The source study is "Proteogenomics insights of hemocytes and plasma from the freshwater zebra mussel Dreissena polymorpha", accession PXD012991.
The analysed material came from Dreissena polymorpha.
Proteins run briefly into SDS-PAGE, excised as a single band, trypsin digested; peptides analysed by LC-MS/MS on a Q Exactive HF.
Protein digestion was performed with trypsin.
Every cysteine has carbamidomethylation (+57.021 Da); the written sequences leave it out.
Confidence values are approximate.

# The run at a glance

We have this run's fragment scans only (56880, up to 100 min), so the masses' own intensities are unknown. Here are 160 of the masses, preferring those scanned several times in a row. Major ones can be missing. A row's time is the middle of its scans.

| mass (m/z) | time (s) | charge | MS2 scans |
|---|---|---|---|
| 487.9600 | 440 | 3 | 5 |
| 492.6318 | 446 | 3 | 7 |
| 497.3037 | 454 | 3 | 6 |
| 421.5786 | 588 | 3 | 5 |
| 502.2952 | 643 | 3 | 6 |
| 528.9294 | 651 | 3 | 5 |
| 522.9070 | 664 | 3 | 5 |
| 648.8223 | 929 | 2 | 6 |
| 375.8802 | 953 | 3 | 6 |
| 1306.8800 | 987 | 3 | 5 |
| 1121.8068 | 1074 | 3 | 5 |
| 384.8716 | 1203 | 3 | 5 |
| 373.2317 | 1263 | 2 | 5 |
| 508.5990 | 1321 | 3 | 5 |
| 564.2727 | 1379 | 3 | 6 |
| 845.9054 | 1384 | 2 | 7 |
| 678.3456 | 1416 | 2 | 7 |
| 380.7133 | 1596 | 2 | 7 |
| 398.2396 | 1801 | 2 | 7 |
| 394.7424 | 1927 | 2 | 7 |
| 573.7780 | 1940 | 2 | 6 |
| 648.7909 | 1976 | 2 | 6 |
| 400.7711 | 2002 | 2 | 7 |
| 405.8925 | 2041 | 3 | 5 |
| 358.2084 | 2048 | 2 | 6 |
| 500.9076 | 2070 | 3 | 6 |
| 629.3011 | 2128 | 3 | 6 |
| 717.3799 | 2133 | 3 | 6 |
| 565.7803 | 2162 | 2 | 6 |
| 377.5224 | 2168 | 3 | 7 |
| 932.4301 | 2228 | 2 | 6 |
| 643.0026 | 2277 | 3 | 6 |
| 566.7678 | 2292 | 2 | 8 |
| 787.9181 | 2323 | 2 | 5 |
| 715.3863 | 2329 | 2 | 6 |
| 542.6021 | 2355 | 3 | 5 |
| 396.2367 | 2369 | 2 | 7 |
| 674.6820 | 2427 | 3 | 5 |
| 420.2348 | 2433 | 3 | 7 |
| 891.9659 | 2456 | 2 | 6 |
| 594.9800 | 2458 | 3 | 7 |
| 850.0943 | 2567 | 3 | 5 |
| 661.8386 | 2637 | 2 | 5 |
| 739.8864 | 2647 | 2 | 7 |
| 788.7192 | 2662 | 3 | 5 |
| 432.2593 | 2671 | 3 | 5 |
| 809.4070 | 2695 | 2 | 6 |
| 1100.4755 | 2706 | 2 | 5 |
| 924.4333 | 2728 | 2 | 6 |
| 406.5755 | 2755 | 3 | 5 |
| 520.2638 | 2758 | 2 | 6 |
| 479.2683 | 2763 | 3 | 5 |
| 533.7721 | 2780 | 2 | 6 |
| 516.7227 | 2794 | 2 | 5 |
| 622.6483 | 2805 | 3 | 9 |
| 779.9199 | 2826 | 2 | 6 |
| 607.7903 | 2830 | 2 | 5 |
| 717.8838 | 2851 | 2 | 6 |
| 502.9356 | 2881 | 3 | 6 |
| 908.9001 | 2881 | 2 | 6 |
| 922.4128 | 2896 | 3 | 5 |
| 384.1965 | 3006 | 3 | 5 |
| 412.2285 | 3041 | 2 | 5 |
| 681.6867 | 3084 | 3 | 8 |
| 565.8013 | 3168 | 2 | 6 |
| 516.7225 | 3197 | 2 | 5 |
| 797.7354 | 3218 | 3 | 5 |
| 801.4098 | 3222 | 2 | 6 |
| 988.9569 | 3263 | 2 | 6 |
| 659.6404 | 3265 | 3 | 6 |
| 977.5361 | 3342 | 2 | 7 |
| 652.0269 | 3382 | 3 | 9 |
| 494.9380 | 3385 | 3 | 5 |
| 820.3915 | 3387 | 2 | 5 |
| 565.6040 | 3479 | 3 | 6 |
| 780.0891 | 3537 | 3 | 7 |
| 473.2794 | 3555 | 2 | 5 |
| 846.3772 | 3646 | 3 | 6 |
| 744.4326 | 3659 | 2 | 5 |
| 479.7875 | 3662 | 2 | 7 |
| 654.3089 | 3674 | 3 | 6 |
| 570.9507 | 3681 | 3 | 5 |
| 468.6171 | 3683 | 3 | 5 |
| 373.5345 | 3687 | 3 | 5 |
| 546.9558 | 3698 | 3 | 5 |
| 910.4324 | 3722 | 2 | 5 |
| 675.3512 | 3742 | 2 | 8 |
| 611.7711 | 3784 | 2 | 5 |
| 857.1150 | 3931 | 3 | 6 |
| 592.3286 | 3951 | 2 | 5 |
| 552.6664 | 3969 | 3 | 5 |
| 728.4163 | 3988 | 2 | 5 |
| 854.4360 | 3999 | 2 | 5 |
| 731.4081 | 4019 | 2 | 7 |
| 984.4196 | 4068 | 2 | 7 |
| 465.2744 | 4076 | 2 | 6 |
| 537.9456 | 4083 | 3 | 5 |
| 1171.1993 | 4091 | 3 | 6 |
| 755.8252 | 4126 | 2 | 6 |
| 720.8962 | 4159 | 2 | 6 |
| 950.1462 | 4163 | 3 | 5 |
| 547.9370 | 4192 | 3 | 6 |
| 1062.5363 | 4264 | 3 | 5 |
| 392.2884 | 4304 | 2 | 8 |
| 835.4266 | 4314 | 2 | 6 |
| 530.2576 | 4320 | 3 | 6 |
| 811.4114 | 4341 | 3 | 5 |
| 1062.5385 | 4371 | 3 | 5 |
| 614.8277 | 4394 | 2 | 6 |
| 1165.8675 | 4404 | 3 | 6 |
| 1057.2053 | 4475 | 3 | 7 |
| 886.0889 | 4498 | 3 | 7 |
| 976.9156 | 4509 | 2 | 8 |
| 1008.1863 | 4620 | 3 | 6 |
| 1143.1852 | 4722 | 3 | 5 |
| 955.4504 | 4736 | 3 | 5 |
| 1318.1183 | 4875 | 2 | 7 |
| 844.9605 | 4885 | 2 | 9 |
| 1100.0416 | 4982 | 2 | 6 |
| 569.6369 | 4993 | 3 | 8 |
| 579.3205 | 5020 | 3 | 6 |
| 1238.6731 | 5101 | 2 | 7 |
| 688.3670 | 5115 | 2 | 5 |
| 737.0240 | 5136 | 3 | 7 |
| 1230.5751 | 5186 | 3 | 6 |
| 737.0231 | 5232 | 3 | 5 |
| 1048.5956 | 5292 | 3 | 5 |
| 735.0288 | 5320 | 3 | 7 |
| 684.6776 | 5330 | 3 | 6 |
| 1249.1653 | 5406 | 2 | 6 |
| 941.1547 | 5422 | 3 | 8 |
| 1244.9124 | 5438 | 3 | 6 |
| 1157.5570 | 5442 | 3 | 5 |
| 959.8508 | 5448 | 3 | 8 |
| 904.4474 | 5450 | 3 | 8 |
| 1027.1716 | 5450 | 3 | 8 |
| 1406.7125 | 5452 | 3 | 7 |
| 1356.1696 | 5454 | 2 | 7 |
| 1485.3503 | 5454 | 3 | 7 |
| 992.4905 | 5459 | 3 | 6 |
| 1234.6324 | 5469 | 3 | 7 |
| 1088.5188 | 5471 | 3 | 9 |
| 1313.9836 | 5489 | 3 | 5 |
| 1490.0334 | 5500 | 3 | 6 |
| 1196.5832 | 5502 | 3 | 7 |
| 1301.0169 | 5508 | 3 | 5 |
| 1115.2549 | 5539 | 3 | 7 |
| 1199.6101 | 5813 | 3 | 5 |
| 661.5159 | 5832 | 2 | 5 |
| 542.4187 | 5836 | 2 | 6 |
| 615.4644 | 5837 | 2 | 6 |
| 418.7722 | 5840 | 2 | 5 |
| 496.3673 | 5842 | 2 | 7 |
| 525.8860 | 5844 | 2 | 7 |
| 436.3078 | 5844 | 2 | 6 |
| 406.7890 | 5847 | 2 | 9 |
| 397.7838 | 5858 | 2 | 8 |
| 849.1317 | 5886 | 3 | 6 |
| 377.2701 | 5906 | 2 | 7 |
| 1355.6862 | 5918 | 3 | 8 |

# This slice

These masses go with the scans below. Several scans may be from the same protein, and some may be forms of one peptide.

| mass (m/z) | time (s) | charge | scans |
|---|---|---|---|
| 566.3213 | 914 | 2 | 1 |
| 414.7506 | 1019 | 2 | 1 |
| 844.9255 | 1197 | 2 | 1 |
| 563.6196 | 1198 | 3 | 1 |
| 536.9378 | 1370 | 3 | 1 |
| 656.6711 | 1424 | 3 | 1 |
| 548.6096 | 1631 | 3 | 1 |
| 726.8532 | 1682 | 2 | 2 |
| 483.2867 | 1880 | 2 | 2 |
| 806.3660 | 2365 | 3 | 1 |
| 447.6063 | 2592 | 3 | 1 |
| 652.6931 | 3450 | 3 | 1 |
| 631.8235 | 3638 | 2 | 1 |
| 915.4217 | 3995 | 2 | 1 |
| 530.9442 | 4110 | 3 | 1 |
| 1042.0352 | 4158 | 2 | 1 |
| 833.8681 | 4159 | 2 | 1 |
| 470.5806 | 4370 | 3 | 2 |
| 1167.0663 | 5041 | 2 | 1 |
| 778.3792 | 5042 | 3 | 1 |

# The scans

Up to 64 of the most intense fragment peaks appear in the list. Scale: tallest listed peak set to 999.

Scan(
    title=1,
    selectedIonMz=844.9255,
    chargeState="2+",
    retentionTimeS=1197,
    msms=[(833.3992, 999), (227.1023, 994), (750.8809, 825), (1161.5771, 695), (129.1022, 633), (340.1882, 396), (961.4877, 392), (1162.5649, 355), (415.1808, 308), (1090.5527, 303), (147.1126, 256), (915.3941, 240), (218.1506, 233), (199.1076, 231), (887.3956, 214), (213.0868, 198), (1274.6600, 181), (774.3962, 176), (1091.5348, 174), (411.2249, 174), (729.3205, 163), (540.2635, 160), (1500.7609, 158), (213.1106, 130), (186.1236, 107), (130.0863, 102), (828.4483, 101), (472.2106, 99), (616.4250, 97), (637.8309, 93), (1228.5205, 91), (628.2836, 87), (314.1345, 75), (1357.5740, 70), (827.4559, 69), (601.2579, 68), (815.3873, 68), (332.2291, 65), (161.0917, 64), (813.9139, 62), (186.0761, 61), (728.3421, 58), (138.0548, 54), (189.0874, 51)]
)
First choice: TSPEIAEKPTNSSEAK (0.90)
Assignments: 129.10 = y1-H2O, 130.09 = y1-NH3, 147.11 = y1, 161.09 = a2, 189.09 = b2, 199.11 = int PT, 218.15 = y2, 227.10 = int PE, 314.13 = int SPE, 340.19 = int PEI, 411.22 = int PEIA, 415.18 = b4, 540.26 = int PEIAE, 637.83 = y12++, 728.34 = b7, 750.88 = y14++, 815.39 = y8-H2O, 833.40 = y8, 961.49 = y9, 1090.55 = y10, 1161.58 = y11, 1274.66 = y12, 1500.76 = y14

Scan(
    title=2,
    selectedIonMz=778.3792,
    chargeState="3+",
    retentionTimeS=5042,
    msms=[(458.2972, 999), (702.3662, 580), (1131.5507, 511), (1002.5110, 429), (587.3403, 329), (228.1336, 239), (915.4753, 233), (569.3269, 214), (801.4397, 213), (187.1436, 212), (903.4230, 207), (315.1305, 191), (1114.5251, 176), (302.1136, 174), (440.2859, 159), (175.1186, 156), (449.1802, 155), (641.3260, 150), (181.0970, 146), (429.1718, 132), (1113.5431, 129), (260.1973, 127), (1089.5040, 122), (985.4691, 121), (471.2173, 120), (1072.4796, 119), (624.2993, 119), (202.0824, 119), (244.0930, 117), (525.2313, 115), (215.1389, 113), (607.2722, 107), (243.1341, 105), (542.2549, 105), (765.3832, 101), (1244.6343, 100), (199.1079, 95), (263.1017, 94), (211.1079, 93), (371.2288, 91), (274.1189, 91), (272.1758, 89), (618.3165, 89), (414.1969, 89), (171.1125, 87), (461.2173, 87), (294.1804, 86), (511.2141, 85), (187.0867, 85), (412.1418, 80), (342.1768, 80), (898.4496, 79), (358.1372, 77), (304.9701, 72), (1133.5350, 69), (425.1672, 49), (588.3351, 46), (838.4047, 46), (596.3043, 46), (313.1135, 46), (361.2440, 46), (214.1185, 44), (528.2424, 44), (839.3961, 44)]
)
First choice: LNNEAVFDWIESNVDEPTIK (0.99)
Assignments: 171.11 = int AV, 181.10 = int PT-H2O, 187.14 = int TI-CO, 199.11 = int PT, 202.08 = int SN, 211.11 = b2-NH3, 214.12 = int NV, 215.14 = int TI, 228.13 = b2, 243.13 = int IE, 244.09 = int NE, 260.20 = y2, 263.10 = int FD, 274.12 = int DW-CO, 302.11 = int DW, 315.13 = int NEA, 342.18 = b3, 358.14 = int NNE, 361.24 = y3, 414.20 = int NEAV, 429.17 = int NNEA, 440.29 = y4-H2O, 449.18 = int FDW, 458.30 = y4, 471.22 = b4, 525.23 = b5-NH3, 542.25 = b5, 569.33 = y5-H2O, 587.34 = y5, 624.30 = b6-NH3, 641.33 = b6, 702.37 = y6, 801.44 = y7, 838.40 = y14-NH3++, 898.45 = y8-NH3, 903.42 = b8, 915.48 = y8, 1002.51 = y9, 1072.48 = b9-NH3, 1089.50 = b9, 1113.54 = y10-H2O, 1114.53 = y10-NH3, 1131.55 = y10, 1244.63 = y11

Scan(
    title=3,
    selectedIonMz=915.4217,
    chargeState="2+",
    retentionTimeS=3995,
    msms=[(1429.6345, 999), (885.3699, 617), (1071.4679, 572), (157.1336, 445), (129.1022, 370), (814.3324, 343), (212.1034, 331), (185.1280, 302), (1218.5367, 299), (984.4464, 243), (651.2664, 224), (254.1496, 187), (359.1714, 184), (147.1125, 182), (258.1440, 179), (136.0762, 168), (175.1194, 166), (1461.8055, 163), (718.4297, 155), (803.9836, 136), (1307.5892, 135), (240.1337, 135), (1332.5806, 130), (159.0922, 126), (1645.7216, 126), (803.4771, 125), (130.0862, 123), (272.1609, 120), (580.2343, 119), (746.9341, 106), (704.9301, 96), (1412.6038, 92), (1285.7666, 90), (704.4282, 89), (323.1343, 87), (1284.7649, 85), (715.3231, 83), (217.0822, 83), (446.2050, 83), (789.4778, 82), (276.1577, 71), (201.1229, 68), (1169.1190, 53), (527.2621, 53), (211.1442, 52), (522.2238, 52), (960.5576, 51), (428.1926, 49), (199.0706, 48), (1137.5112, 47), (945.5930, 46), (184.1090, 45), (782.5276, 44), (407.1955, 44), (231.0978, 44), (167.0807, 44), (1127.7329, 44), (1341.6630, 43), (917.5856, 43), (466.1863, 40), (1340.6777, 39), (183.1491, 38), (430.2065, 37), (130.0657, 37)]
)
First choice: AISEPNFSVAYANMCR (0.99)
Assignments: 136.08 = imm. Y, 157.13 = a2, 175.12 = y1, 184.11 = int PN-CO, 185.13 = b2, 199.07 = int SE-H2O, 201.12 = int IS, 212.10 = int PN, 217.08 = int SE, 240.13 = int SVA-H2O, 254.15 = b3-H2O, 258.14 = int SVA, 272.16 = b3, 359.17 = int PNF, 446.21 = int PNFS, 466.19 = y3, 580.23 = y4, 651.27 = y5, 715.32 = y12++, 814.33 = y6, 885.37 = y7, 984.45 = y8, 1071.47 = y9, 1218.54 = y10, 1332.58 = y11, 1412.60 = y12-NH3, 1429.63 = y12, 1645.72 = y14

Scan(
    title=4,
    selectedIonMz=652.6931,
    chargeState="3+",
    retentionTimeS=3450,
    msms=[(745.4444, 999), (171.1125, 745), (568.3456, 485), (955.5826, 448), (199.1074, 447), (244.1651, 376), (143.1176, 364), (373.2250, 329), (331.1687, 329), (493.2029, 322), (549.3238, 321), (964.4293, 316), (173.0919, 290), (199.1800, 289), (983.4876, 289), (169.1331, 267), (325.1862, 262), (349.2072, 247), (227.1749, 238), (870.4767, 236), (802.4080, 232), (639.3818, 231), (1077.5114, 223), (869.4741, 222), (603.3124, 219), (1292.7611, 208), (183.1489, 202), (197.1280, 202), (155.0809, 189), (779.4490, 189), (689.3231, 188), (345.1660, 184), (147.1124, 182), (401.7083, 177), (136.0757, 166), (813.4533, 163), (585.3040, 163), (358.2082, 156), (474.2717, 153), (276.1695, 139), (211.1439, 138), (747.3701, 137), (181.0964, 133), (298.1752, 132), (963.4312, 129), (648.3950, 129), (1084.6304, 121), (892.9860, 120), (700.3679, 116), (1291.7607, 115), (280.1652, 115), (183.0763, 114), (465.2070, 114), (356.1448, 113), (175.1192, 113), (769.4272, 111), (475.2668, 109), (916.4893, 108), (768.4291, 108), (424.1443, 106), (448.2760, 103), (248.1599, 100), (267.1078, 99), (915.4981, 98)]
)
First choice: EAPTPTFKEPLPVTVTTK (0.99)
Assignments: 147.11 = y1, 173.09 = a2, 183.08 = b2-H2O, 248.16 = y2, 280.17 = int PVT-H2O, 298.18 = int PVT, 349.21 = y3, 373.23 = y7++, 448.28 = y4, 474.27 = int PTFK, 549.32 = y5, 603.31 = int PTFKE, 648.40 = y6, 700.37 = int PTFKEP, 745.44 = y7, 779.45 = y14++, 955.58 = y9, 983.49 = b9-H2O, 1084.63 = y10
Further peaks fit a co-eluting peptide: VAPEEHPVLLTEAPLNPK/3 at m/z 652.03, with 171.11 = b2, 244.17 = y2, 358.21 = y3, 568.35 = y5, 639.38 = y6, 768.43 = y7, 869.47 = y8, 1291.76 = y12

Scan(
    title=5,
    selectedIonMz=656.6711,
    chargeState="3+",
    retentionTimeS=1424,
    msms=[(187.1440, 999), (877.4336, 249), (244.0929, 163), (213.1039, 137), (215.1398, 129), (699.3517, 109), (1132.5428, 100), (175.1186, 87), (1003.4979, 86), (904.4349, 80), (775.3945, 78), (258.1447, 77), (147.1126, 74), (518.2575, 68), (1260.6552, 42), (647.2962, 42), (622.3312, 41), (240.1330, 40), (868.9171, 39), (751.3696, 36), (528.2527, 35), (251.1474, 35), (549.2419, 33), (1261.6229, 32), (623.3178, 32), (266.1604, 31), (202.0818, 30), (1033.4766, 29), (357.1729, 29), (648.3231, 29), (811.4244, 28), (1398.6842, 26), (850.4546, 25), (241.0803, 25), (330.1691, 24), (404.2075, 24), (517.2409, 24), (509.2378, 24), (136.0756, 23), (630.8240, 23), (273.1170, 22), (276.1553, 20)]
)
First choice: TIDQIHKEVEKENQEK (0.99)
Assignments: 147.11 = y1, 187.14 = a2, 215.14 = b2, 244.09 = int DQ, 251.15 = int IH, 258.14 = y2-H2O, 266.16 = int HK, 276.16 = y2, 330.17 = b3, 404.21 = y3, 518.26 = y4, 630.82 = y10++, 647.30 = y5, 699.35 = y11++, 775.39 = y6, 811.42 = y13-NH3++, 868.92 = y14-NH3++, 877.43 = y14++, 904.43 = y7, 1003.50 = y8, 1132.54 = y9, 1260.66 = y10

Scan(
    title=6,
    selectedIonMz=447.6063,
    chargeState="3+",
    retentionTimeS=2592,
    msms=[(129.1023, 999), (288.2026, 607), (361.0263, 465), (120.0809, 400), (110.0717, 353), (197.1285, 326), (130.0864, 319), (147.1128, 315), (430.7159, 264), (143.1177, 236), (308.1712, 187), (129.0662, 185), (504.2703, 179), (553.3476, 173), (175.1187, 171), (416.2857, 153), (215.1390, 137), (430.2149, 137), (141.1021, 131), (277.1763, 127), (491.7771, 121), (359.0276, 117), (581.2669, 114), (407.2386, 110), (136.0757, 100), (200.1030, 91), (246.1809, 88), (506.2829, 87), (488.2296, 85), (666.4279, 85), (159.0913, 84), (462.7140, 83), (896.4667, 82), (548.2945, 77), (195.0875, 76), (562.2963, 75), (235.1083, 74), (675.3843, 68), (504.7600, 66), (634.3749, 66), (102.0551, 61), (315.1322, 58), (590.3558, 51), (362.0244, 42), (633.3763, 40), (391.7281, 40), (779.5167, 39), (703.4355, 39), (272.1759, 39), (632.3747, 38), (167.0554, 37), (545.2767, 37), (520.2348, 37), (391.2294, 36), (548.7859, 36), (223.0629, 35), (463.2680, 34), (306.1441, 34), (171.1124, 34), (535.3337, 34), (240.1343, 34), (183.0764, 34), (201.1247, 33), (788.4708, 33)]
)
First choice: KQTGFLLHGLVK (0.99)
Assignments: 110.07 = imm. H, 120.08 = b2-H2O++, 129.10 = y1-H2O, 130.09 = y1-NH3, 147.11 = y1, 240.13 = b2-NH3, 246.18 = y2, 277.18 = y5++, 306.14 = int TGF, 308.17 = int LHG, 407.24 = int HGLV, 416.29 = y4, 463.27 = b8++, 491.78 = b9++, 545.28 = b5-NH3, 553.35 = y5, 562.30 = b5, 666.43 = y6, 675.38 = b6, 779.52 = y7, 788.47 = b7

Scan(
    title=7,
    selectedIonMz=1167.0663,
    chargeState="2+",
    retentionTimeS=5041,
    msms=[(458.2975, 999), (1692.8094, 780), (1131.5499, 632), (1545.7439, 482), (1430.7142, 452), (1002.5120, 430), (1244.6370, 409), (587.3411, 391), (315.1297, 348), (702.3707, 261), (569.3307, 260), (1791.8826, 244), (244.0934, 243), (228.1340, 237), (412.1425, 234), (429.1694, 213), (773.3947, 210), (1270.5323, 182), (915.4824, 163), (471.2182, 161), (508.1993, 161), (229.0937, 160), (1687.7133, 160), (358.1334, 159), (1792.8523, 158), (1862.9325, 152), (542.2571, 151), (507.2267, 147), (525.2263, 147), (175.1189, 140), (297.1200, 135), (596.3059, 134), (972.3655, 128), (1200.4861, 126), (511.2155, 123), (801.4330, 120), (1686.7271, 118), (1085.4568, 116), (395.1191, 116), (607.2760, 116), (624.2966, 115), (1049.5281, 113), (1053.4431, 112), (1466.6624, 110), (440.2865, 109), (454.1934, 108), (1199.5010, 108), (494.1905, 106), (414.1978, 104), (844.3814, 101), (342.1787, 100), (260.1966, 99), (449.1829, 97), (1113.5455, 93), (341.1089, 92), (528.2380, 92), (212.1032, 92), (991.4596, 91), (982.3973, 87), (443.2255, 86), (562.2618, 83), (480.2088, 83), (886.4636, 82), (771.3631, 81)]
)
The same neutral mass as scan 2, at another charge and at about the same time. The peaks in common include that scan's y4, y5, y6, y7, y8, y9, y10 and y11.
First choice: LNNEAVFDWIESNVDEPTIK (0.99)
Assignments: 228.13 = b2, 229.09 = int NN, 244.09 = int NE, 260.20 = y2, 297.12 = int NEA-H2O, 315.13 = int NEA, 342.18 = b3, 358.13 = int NNE, 414.20 = int NEAV, 429.17 = int NNEA, 440.29 = y4-H2O, 443.23 = a4, 449.18 = int FDW, 454.19 = b4-NH3, 458.30 = y4, 471.22 = b4, 525.23 = b5-NH3, 542.26 = b5, 569.33 = y5-H2O, 587.34 = y5, 624.30 = b6-NH3, 702.37 = y6, 771.36 = b7-NH3, 801.43 = y7, 915.48 = y8, 1002.51 = y9, 1113.55 = y10-H2O, 1131.55 = y10, 1244.64 = y11, 1430.71 = y12, 1545.74 = y13, 1692.81 = y14, 1791.88 = y15, 1862.93 = y16

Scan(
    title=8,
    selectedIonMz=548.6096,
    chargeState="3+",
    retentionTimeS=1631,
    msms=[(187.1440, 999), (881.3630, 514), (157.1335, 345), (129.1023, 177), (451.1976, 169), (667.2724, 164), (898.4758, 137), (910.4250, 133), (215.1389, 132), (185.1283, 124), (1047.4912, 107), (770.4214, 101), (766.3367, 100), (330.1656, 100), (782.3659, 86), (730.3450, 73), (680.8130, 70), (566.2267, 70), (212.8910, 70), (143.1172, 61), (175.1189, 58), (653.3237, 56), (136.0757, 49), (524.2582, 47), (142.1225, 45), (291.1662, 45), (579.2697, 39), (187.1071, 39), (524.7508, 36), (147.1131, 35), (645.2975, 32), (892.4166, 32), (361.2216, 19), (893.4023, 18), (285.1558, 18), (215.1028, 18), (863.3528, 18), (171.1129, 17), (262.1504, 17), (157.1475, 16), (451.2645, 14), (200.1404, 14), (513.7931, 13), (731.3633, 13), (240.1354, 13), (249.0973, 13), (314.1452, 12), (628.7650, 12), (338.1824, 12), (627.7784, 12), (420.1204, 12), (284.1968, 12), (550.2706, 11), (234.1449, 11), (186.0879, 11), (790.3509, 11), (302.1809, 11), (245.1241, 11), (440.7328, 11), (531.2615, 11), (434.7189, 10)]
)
First choice: AIVANQHQEEYVSR (0.99)
Assignments: 136.08 = imm. Y, 157.13 = a2, 175.12 = y1, 185.13 = b2, 245.12 = y2-NH3, 262.15 = y2, 284.20 = b3, 285.16 = int VAN, 314.15 = int ANQ, 361.22 = y3, 451.26 = b5-H2O, 579.27 = y9-H2O++, 645.30 = y10++, 653.32 = y5, 680.81 = y11++, 730.35 = y12++, 782.37 = y6, 892.42 = y7-H2O, 893.40 = y7-NH3, 910.43 = y7, 1047.49 = y8

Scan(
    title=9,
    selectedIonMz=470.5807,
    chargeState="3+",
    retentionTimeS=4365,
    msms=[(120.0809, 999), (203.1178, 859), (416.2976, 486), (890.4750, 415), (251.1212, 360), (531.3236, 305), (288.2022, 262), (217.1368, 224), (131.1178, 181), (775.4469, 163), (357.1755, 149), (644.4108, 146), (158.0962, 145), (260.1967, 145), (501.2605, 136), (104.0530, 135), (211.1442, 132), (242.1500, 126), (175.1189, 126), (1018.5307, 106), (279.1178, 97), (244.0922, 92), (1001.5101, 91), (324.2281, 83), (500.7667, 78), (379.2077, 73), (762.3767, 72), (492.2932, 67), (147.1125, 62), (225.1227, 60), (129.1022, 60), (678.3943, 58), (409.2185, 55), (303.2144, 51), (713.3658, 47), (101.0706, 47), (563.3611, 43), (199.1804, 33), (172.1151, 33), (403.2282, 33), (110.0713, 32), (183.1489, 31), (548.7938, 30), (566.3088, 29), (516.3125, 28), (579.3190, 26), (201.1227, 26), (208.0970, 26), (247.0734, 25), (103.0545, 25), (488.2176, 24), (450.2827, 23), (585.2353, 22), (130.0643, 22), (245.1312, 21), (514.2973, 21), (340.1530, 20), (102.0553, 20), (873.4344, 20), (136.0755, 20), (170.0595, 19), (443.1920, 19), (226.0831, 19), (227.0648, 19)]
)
First choice: FMLQDMIDLRK (0.99)
Assignments: 101.07 = imm. Q, 104.05 = imm. M, 120.08 = imm. F, 129.10 = y1-H2O, 147.11 = y1, 217.14 = int ML-CO, 242.15 = int LQ, 244.09 = int QD, 245.13 = int ML, 247.07 = int DM, 251.12 = a2, 279.12 = b2, 303.21 = y2, 357.18 = int LQD, 416.30 = y3, 488.22 = int MLQD, 500.77 = y8-H2O++, 501.26 = y8-NH3++, 514.30 = y4-NH3, 531.32 = y4, 566.31 = y9++, 644.41 = y5, 775.45 = y6, 890.48 = y7, 1001.51 = y8-NH3, 1018.53 = y8

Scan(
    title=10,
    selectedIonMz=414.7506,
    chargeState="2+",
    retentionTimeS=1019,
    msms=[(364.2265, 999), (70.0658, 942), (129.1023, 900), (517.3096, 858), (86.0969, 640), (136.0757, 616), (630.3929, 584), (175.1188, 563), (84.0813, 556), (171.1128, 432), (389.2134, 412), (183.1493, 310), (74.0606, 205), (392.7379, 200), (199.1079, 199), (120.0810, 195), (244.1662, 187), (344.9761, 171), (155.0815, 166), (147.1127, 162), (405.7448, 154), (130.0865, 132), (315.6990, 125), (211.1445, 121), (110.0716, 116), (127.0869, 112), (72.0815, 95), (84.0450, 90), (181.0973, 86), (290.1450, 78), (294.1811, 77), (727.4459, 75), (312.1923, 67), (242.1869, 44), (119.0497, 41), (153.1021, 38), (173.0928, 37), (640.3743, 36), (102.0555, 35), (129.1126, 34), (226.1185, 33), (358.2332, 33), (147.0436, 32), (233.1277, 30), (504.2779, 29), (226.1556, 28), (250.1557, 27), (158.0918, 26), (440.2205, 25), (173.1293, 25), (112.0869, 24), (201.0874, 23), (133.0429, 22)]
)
First choice: TPLKVDR (0.99)
Assignments: 70.07 = imm. P, 72.08 = imm. V, 74.06 = a1, 84.08 = imm. K-NH3, 86.10 = imm. L/I, 112.09 = imm. R-NH3, 129.11 = imm. R, 158.09 = y1-NH3, 171.11 = a2, 175.12 = y1, 181.10 = b2-H2O, 183.15 = int PL-CO, 199.11 = b2, 211.14 = int PL, 242.19 = int LK, 250.16 = y4-H2O++, 290.15 = y2, 294.18 = b3-H2O, 312.19 = b3, 315.70 = y5++, 364.23 = y6++, 389.21 = y3, 405.74 = p-H2O++, 517.31 = y4, 630.39 = y5, 727.45 = y6

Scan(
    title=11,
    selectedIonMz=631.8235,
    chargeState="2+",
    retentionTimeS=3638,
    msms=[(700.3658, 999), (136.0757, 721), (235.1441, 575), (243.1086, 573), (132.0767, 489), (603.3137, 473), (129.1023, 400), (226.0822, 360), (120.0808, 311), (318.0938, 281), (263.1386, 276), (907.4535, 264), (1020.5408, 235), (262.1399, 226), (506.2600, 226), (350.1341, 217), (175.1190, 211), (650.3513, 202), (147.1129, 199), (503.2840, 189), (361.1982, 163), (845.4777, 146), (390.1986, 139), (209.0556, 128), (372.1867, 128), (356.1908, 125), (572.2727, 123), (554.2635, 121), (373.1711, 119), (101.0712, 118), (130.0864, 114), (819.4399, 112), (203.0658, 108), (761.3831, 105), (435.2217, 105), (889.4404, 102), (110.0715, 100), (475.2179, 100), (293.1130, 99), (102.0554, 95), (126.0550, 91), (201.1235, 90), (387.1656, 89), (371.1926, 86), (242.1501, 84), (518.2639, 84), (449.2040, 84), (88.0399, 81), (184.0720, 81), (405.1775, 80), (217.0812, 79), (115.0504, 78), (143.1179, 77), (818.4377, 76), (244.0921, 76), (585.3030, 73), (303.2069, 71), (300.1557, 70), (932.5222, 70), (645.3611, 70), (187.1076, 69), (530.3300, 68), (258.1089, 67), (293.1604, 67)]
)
First choice: NQIEQFLQDK (0.99)
Assignments: 88.04 = imm. D, 101.07 = imm. Q, 102.06 = imm. E, 120.08 = imm. F, 129.10 = y1-H2O, 130.09 = y1-NH3, 147.11 = y1, 226.08 = b2-NH3, 243.11 = b2, 262.14 = y2, 356.19 = b3, 371.19 = int QIE, 372.19 = y3-H2O, 373.17 = y3-NH3, 387.17 = int EQF-H2O, 390.20 = y3, 405.18 = int EQF, 503.28 = y4, 518.26 = int IEQF, 650.35 = y5, 761.38 = y6-NH3, 889.44 = y7-H2O, 907.45 = y7, 1020.54 = y8

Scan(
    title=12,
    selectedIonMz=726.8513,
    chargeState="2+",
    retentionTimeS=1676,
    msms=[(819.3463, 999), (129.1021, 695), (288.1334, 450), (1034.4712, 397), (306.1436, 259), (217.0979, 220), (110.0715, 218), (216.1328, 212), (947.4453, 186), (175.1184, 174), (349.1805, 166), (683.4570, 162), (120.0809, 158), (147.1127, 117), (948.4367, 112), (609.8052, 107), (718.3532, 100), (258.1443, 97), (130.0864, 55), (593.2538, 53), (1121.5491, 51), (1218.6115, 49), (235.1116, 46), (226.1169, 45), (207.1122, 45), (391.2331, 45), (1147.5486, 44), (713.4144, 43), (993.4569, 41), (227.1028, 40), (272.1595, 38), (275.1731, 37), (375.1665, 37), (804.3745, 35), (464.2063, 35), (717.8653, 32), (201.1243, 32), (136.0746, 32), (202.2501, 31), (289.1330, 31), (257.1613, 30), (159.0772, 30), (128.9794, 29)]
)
First choice: FSALSKPEEDSSR (0.99)
Assignments: 120.08 = imm. F, 159.08 = int SA, 175.12 = y1, 201.12 = int LS, 207.11 = a2, 216.13 = int SK, 217.10 = b2-H2O, 227.10 = int PE, 235.11 = b2, 272.16 = int SAL, 288.13 = b3-H2O, 306.14 = b3, 349.18 = y3, 464.21 = y4, 593.25 = y5, 609.81 = y11++, 819.35 = y7, 947.45 = y8, 1034.47 = y9, 1147.55 = y10, 1218.61 = y11

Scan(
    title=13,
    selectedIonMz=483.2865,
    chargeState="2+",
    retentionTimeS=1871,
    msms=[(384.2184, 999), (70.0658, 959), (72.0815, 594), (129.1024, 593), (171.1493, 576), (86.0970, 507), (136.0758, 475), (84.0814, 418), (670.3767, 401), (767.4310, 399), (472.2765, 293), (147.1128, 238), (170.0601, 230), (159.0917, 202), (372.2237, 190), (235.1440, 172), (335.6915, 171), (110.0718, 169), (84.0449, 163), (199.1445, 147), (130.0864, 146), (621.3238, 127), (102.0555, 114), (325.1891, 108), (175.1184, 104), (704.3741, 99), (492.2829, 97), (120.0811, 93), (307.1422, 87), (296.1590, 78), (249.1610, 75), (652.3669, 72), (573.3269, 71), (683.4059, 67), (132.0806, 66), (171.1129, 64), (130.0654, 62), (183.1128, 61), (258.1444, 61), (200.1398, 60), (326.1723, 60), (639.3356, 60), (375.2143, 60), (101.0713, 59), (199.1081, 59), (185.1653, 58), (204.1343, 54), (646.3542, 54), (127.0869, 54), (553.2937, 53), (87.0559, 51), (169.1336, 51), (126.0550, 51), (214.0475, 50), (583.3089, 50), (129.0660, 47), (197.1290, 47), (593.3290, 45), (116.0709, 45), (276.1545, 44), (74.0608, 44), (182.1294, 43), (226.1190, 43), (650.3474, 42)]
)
First choice: VVPPTPVEK (0.99)
Assignments: 70.07 = imm. P, 72.08 = imm. V, 74.06 = imm. T, 84.04 = imm. E-H2O, 84.08 = imm. K-NH3, 102.06 = imm. E, 129.10 = y1-H2O, 130.09 = y1-NH3, 147.11 = y1, 169.13 = int VP-CO, 171.11 = int PT-CO, 171.15 = a2, 197.13 = int VP, 199.11 = int PT, 199.14 = b2, 258.14 = y2-H2O, 276.15 = y2, 296.16 = int PPT, 326.17 = int PVE, 335.69 = y6++, 375.21 = y7-H2O++, 384.22 = y7++, 472.28 = y4, 492.28 = int PPTPV, 573.33 = y5, 621.32 = int PPTPVE, 652.37 = y6-H2O, 670.38 = y6, 767.43 = y7

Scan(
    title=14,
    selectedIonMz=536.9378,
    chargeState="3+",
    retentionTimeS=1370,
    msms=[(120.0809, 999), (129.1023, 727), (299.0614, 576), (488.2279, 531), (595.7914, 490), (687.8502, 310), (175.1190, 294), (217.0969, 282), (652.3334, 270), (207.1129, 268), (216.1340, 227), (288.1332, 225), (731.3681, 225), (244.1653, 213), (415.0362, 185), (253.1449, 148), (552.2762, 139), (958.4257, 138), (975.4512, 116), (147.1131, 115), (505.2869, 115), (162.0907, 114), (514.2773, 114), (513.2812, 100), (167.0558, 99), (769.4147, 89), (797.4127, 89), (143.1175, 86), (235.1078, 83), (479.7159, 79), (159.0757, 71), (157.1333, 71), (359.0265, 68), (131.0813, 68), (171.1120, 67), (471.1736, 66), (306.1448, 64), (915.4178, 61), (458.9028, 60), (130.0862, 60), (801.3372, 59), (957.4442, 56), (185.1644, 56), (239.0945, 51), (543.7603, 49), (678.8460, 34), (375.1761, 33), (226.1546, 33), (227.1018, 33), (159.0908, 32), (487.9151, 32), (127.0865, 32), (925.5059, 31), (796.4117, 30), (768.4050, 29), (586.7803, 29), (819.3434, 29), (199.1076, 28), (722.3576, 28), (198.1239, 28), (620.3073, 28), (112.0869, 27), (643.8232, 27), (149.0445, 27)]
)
Against scan 12, this peptide measures about 156.10 Da heavier. Recurring here: that scan's b2, b3 and y1. Moved by the same mass, divided by the ion's charge: that scan's y3 to 505.29 (y4 here), y4 to 620.31 (y5 here), y7 to 975.45 (y8 here), y11++ to 687.85 (y12++ here).
First choice: FSALSKPEEDSSRR (0.99)
Assignments: 112.09 = imm. R-NH3, 120.08 = imm. F, 131.08 = int SA-CO, 159.08 = int SA, 175.12 = y1, 198.12 = int SK-H2O, 199.11 = int PE-CO, 207.11 = a2, 216.13 = int SK, 217.10 = b2-H2O, 226.15 = int KP, 227.10 = int PE, 235.11 = b2, 253.14 = y4++, 288.13 = b3-H2O, 306.14 = b3, 375.18 = y6++, 458.90 = y12+++, 471.17 = int PEED, 479.72 = y8-NH3++, 487.92 = y13+++, 488.23 = y8++, 505.29 = y4, 543.76 = b10-H2O++, 552.28 = y9++, 586.78 = y10-H2O++, 595.79 = y10++, 620.31 = y5, 643.82 = y11-NH3++, 652.33 = y11++, 678.85 = y12-H2O++, 687.85 = y12++, 722.36 = y13-H2O++, 731.37 = y13++, 957.44 = y8-H2O, 958.43 = y8-NH3, 975.45 = y8

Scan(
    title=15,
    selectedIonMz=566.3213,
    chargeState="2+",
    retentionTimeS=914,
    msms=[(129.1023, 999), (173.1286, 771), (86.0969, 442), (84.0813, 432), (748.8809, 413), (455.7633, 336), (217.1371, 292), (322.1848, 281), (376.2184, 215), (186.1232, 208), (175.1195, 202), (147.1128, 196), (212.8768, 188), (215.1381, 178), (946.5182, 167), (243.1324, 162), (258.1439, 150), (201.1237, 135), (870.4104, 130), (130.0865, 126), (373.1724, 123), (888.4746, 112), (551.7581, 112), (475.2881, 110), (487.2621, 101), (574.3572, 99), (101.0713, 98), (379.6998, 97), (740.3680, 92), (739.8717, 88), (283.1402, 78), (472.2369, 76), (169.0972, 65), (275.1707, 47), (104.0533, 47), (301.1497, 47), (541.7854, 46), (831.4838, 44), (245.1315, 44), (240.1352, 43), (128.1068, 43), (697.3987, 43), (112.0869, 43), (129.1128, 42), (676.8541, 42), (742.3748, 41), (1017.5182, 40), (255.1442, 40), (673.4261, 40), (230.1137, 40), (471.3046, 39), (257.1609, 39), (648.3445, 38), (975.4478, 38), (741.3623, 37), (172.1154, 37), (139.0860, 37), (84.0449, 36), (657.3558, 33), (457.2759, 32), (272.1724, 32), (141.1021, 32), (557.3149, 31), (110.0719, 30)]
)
First choice: GKDSAVVVTQK (0.99)
Assignments: 84.04 = imm. Q-NH3, 84.08 = imm. K-NH3, 101.07 = imm. Q, 129.10 = y1-H2O, 130.09 = y1-NH3, 147.11 = y1, 169.10 = b2-NH3, 186.12 = b2, 230.11 = b5++, 257.16 = y2-H2O, 258.14 = y2-NH3, 275.17 = y2, 283.14 = b3-H2O, 301.15 = b3, 373.17 = int DSAV, 376.22 = y3, 457.28 = y4-H2O, 475.29 = y4, 557.31 = p-H2O++, 574.36 = y5, 657.36 = b7, 673.43 = y6, 831.48 = y8, 946.52 = y9

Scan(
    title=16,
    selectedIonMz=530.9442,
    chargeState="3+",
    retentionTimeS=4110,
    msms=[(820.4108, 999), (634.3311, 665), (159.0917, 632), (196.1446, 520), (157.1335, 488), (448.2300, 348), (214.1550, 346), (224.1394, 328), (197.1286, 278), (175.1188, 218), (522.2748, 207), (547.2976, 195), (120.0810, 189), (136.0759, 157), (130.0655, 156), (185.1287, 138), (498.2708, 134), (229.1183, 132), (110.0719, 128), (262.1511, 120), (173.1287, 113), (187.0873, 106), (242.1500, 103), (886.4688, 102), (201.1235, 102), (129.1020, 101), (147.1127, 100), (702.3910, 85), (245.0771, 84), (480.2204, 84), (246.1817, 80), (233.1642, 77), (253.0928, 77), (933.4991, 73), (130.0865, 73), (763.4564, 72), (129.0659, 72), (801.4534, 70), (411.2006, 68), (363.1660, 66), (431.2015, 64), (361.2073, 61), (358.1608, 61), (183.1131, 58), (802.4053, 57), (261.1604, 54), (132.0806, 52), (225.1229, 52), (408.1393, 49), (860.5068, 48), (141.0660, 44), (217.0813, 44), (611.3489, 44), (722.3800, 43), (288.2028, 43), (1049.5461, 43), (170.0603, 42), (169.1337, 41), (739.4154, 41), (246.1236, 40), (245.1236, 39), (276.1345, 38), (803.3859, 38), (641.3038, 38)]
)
First choice: AILDEYFQIHDVK (0.99)
Assignments: 110.07 = imm. H, 120.08 = imm. F, 129.10 = y1-H2O, 130.09 = y1-NH3, 136.08 = imm. Y, 147.11 = y1, 157.13 = a2, 185.13 = b2, 246.18 = y2, 361.21 = y3, 498.27 = y4, 611.35 = y5, 722.38 = y6-NH3, 739.42 = y6, 886.47 = y7, 1049.55 = y8
Further peaks fit a co-eluting peptide: QLWSVWSR/2 at m/z 531.28, with 175.12 = y1, 242.15 = b2, 262.15 = y2, 448.23 = y3, 547.30 = y4, 634.33 = y5, 820.41 = y6, 933.50 = y7

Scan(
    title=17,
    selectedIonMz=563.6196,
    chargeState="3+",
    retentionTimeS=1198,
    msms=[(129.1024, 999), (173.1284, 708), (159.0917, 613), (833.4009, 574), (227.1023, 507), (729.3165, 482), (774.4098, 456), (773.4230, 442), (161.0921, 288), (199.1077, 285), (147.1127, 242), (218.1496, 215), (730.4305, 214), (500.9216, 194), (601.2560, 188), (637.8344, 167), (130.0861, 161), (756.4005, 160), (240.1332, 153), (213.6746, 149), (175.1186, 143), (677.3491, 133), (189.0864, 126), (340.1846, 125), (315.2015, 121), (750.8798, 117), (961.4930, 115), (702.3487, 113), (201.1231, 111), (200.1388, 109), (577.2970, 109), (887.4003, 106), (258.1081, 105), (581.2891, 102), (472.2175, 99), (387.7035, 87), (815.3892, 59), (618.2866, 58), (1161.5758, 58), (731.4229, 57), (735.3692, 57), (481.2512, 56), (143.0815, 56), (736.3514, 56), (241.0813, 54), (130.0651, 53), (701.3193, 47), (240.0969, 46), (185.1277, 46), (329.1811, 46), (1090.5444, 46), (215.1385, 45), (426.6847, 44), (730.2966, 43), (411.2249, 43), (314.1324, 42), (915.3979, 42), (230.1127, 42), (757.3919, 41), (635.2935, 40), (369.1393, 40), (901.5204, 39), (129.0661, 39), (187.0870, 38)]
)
The same neutral mass as scan 1, at another charge and at about the same time. The peaks in common include scan 1's y1, y2, y8, y9, y10, y11, y12++ and y14++.
First choice: TSPEIAEKPTNSSEAK (0.90)
Assignments: 129.10 = y1-H2O, 130.09 = y1-NH3, 147.11 = y1, 161.09 = a2, 189.09 = b2, 200.14 = y2-H2O, 201.12 = y2-NH3, 218.15 = y2, 314.13 = int SPE, 329.18 = y3-H2O, 340.18 = int PEI, 411.22 = int PEIA, 481.25 = y9++, 500.92 = y14+++, 581.29 = y11++, 635.29 = y6, 637.83 = y12++, 702.35 = y13++, 736.35 = y7, 750.88 = y14++, 815.39 = y8-H2O, 833.40 = y8, 961.49 = y9, 1090.54 = y10, 1161.58 = y11

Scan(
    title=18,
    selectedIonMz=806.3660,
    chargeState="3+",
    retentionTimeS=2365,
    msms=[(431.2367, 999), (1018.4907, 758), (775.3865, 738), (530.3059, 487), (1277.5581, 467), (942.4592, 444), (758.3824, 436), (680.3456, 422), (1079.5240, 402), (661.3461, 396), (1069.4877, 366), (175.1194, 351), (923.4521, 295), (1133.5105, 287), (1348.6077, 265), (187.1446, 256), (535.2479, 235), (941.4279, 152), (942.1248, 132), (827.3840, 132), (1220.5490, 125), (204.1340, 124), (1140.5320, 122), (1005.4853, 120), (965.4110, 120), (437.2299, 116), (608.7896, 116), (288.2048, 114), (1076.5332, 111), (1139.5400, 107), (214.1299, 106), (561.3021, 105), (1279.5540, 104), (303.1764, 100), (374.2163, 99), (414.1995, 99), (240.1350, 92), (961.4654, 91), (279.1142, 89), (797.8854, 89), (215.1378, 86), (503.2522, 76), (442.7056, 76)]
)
First choice: RGPPSGQM(ox)GGQAGSDGWNMVGAQR (0.99)
Assignments: 175.12 = y1, 214.13 = b2, 303.18 = y2, 374.22 = y3, 414.20 = b8++, 431.24 = y4, 442.71 = b9++, 530.31 = y5, 535.25 = b11++, 661.35 = y6, 680.35 = b7, 775.39 = y7, 827.38 = b8, 941.43 = b10, 961.47 = y8, 1005.49 = b11-CH4SO, 1018.49 = y9, 1069.49 = b11, 1133.51 = y10, 1140.53 = b12, 1220.55 = y11, 1277.56 = y12, 1348.61 = y13

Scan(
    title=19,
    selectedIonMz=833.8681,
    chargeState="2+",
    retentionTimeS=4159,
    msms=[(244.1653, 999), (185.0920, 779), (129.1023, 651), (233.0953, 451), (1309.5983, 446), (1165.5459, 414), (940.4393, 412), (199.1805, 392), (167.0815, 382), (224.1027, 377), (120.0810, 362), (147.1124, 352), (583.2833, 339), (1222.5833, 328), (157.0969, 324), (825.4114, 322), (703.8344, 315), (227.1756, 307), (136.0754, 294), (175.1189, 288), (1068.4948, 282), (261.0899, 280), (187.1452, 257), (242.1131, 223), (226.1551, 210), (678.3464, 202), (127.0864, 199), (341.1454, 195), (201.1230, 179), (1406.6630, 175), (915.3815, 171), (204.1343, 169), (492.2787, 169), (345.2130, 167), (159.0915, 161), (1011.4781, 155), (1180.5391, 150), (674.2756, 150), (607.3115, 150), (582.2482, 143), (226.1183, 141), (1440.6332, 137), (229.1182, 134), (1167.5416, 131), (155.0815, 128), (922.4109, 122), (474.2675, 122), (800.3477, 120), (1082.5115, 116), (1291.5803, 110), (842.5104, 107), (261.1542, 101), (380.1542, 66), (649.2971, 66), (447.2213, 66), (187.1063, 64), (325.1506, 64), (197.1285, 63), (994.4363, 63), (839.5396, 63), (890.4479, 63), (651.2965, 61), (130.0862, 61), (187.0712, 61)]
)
First choice: EMPSGPGADFADFTPK (0.90)
Assignments: 120.08 = imm. F, 127.09 = int GP-CO, 129.10 = y1-H2O, 130.09 = y1-NH3, 147.11 = y1, 155.08 = int GP, 157.10 = int PS-CO, 167.08 = int PS-H2O, 185.09 = int PS, 187.07 = int AD, 224.10 = int PSG-H2O, 226.12 = int PGA, 226.16 = y2-H2O, 233.10 = a2, 242.11 = int PSG, 244.17 = y2, 261.09 = b2, 341.15 = int PGAD, 345.21 = y3, 474.27 = y4-H2O, 492.28 = y4, 583.28 = y11++, 607.31 = y5, 678.35 = y6, 703.83 = y14++, 825.41 = y7, 940.44 = y8, 994.44 = y9-NH3, 1011.48 = y9, 1068.49 = y10, 1165.55 = y11, 1222.58 = y12, 1291.58 = y13-H2O, 1309.60 = y13, 1406.66 = y14

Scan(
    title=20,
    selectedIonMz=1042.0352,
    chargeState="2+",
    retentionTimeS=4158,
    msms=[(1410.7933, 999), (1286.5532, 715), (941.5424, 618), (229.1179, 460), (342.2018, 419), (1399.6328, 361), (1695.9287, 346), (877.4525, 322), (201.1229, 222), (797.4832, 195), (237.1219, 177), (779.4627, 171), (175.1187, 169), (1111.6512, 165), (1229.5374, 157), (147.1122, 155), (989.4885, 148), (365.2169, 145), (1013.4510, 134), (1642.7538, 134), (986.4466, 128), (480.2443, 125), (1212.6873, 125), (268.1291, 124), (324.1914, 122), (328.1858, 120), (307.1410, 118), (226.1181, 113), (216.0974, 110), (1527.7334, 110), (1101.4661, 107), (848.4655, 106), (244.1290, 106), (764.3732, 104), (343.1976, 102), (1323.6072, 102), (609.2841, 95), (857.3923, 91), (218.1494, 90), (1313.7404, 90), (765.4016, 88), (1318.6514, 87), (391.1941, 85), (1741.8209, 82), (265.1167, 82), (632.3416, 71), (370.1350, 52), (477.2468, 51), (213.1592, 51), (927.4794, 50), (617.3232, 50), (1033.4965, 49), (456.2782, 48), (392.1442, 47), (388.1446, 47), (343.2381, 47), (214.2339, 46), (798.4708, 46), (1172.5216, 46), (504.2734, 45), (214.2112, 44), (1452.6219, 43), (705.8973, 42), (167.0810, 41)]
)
First choice: GGDSAPSTPTTGLPIVQISER (0.99)
Assignments: 175.12 = y1, 370.14 = b5-H2O, 388.14 = b5, 391.19 = y3, 504.27 = y4, 632.34 = y5, 705.90 = y13++, 848.47 = y16++, 941.54 = y8, 1111.65 = y10, 1212.69 = y11, 1313.74 = y12, 1410.79 = y13, 1695.93 = y16

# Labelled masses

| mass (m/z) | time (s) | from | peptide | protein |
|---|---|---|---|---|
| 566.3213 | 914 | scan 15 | GKDSAVVVTQK | Proteasome subunit alpha type (A0A9D4R1C7) |
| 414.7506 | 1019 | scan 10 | TPLKVDR | Uncharacterized protein (A0A9D4JS11) |
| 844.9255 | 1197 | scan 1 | TSPEIAEKPTNSSEAK | Uncharacterized protein (A0A9D4JS11) |
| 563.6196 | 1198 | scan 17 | TSPEIAEKPTNSSEAK | Uncharacterized protein (A0A9D4JS11) |
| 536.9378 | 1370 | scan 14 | FSALSKPEEDSSRR | Uncharacterized protein (A0A9D4JS11) |
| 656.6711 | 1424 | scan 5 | TIDQIHKEVEKENQEK | Uncharacterized protein (A0A9D4JS11) |
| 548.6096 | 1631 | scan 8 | AIVANQHQEEYVSR | Uncharacterized protein (A0A9D4JS11) |
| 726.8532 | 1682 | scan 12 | FSALSKPEEDSSR | Uncharacterized protein (A0A9D4JS11) |
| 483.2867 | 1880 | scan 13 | VVPPTPVEK | Uncharacterized protein (A0A9D4JS11) |
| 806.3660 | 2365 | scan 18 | RGPPSGQM(ox)GGQAGSDGWNMVGAQR | Uncharacterized protein (A0A9D4JS11) |
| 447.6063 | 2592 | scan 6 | KQTGFLLHGLVK | Uncharacterized protein (A0A9D4JS11) |
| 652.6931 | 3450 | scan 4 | EAPTPTFKEPLPVTVTTK | Uncharacterized protein (A0A9D4JS11) |
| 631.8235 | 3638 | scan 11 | NQIEQFLQDK | Uncharacterized protein (A0A9D4JS11) |
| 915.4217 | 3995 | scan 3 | AISEPNFSVAYANMCR | Uncharacterized protein (A0A9D4JS11) |
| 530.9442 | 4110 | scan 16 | AILDEYFQIHDVK | Uncharacterized protein (A0A9D4JS11) |
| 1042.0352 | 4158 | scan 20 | GGDSAPSTPTTGLPIVQISER | Uncharacterized protein (A0A9D4JS11) |
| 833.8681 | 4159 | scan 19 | EMPSGPGADFADFTPK | Uncharacterized protein (A0A9D4JS11) |
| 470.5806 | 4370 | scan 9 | FMLQDMIDLRK | Uncharacterized protein (A0A9D4JS11) |
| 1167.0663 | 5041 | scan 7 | LNNEAVFDWIESNVDEPTIK | Uncharacterized protein (A0A9D4JS11) |
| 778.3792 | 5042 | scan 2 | LNNEAVFDWIESNVDEPTIK | Uncharacterized protein (A0A9D4JS11) |

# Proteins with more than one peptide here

- Scans 1, 2, 3, 4, 5, 6, 7, 8, 9, 10, 11, 12, 13, 14, 16, 17, 18, 19 and 20: 17 peptides of Uncharacterized protein (DPMN_123942, A0A9D4JS11). These scans cover residues 415-439, 523-540, 653-668, 787-802, 959-969, 983-998, 1019-1049, 1111-1124, 1166-1179, 1223-1235, 1269-1280, 1383-1392, 1399-1419 and 1429-1448 of its 1570 residues.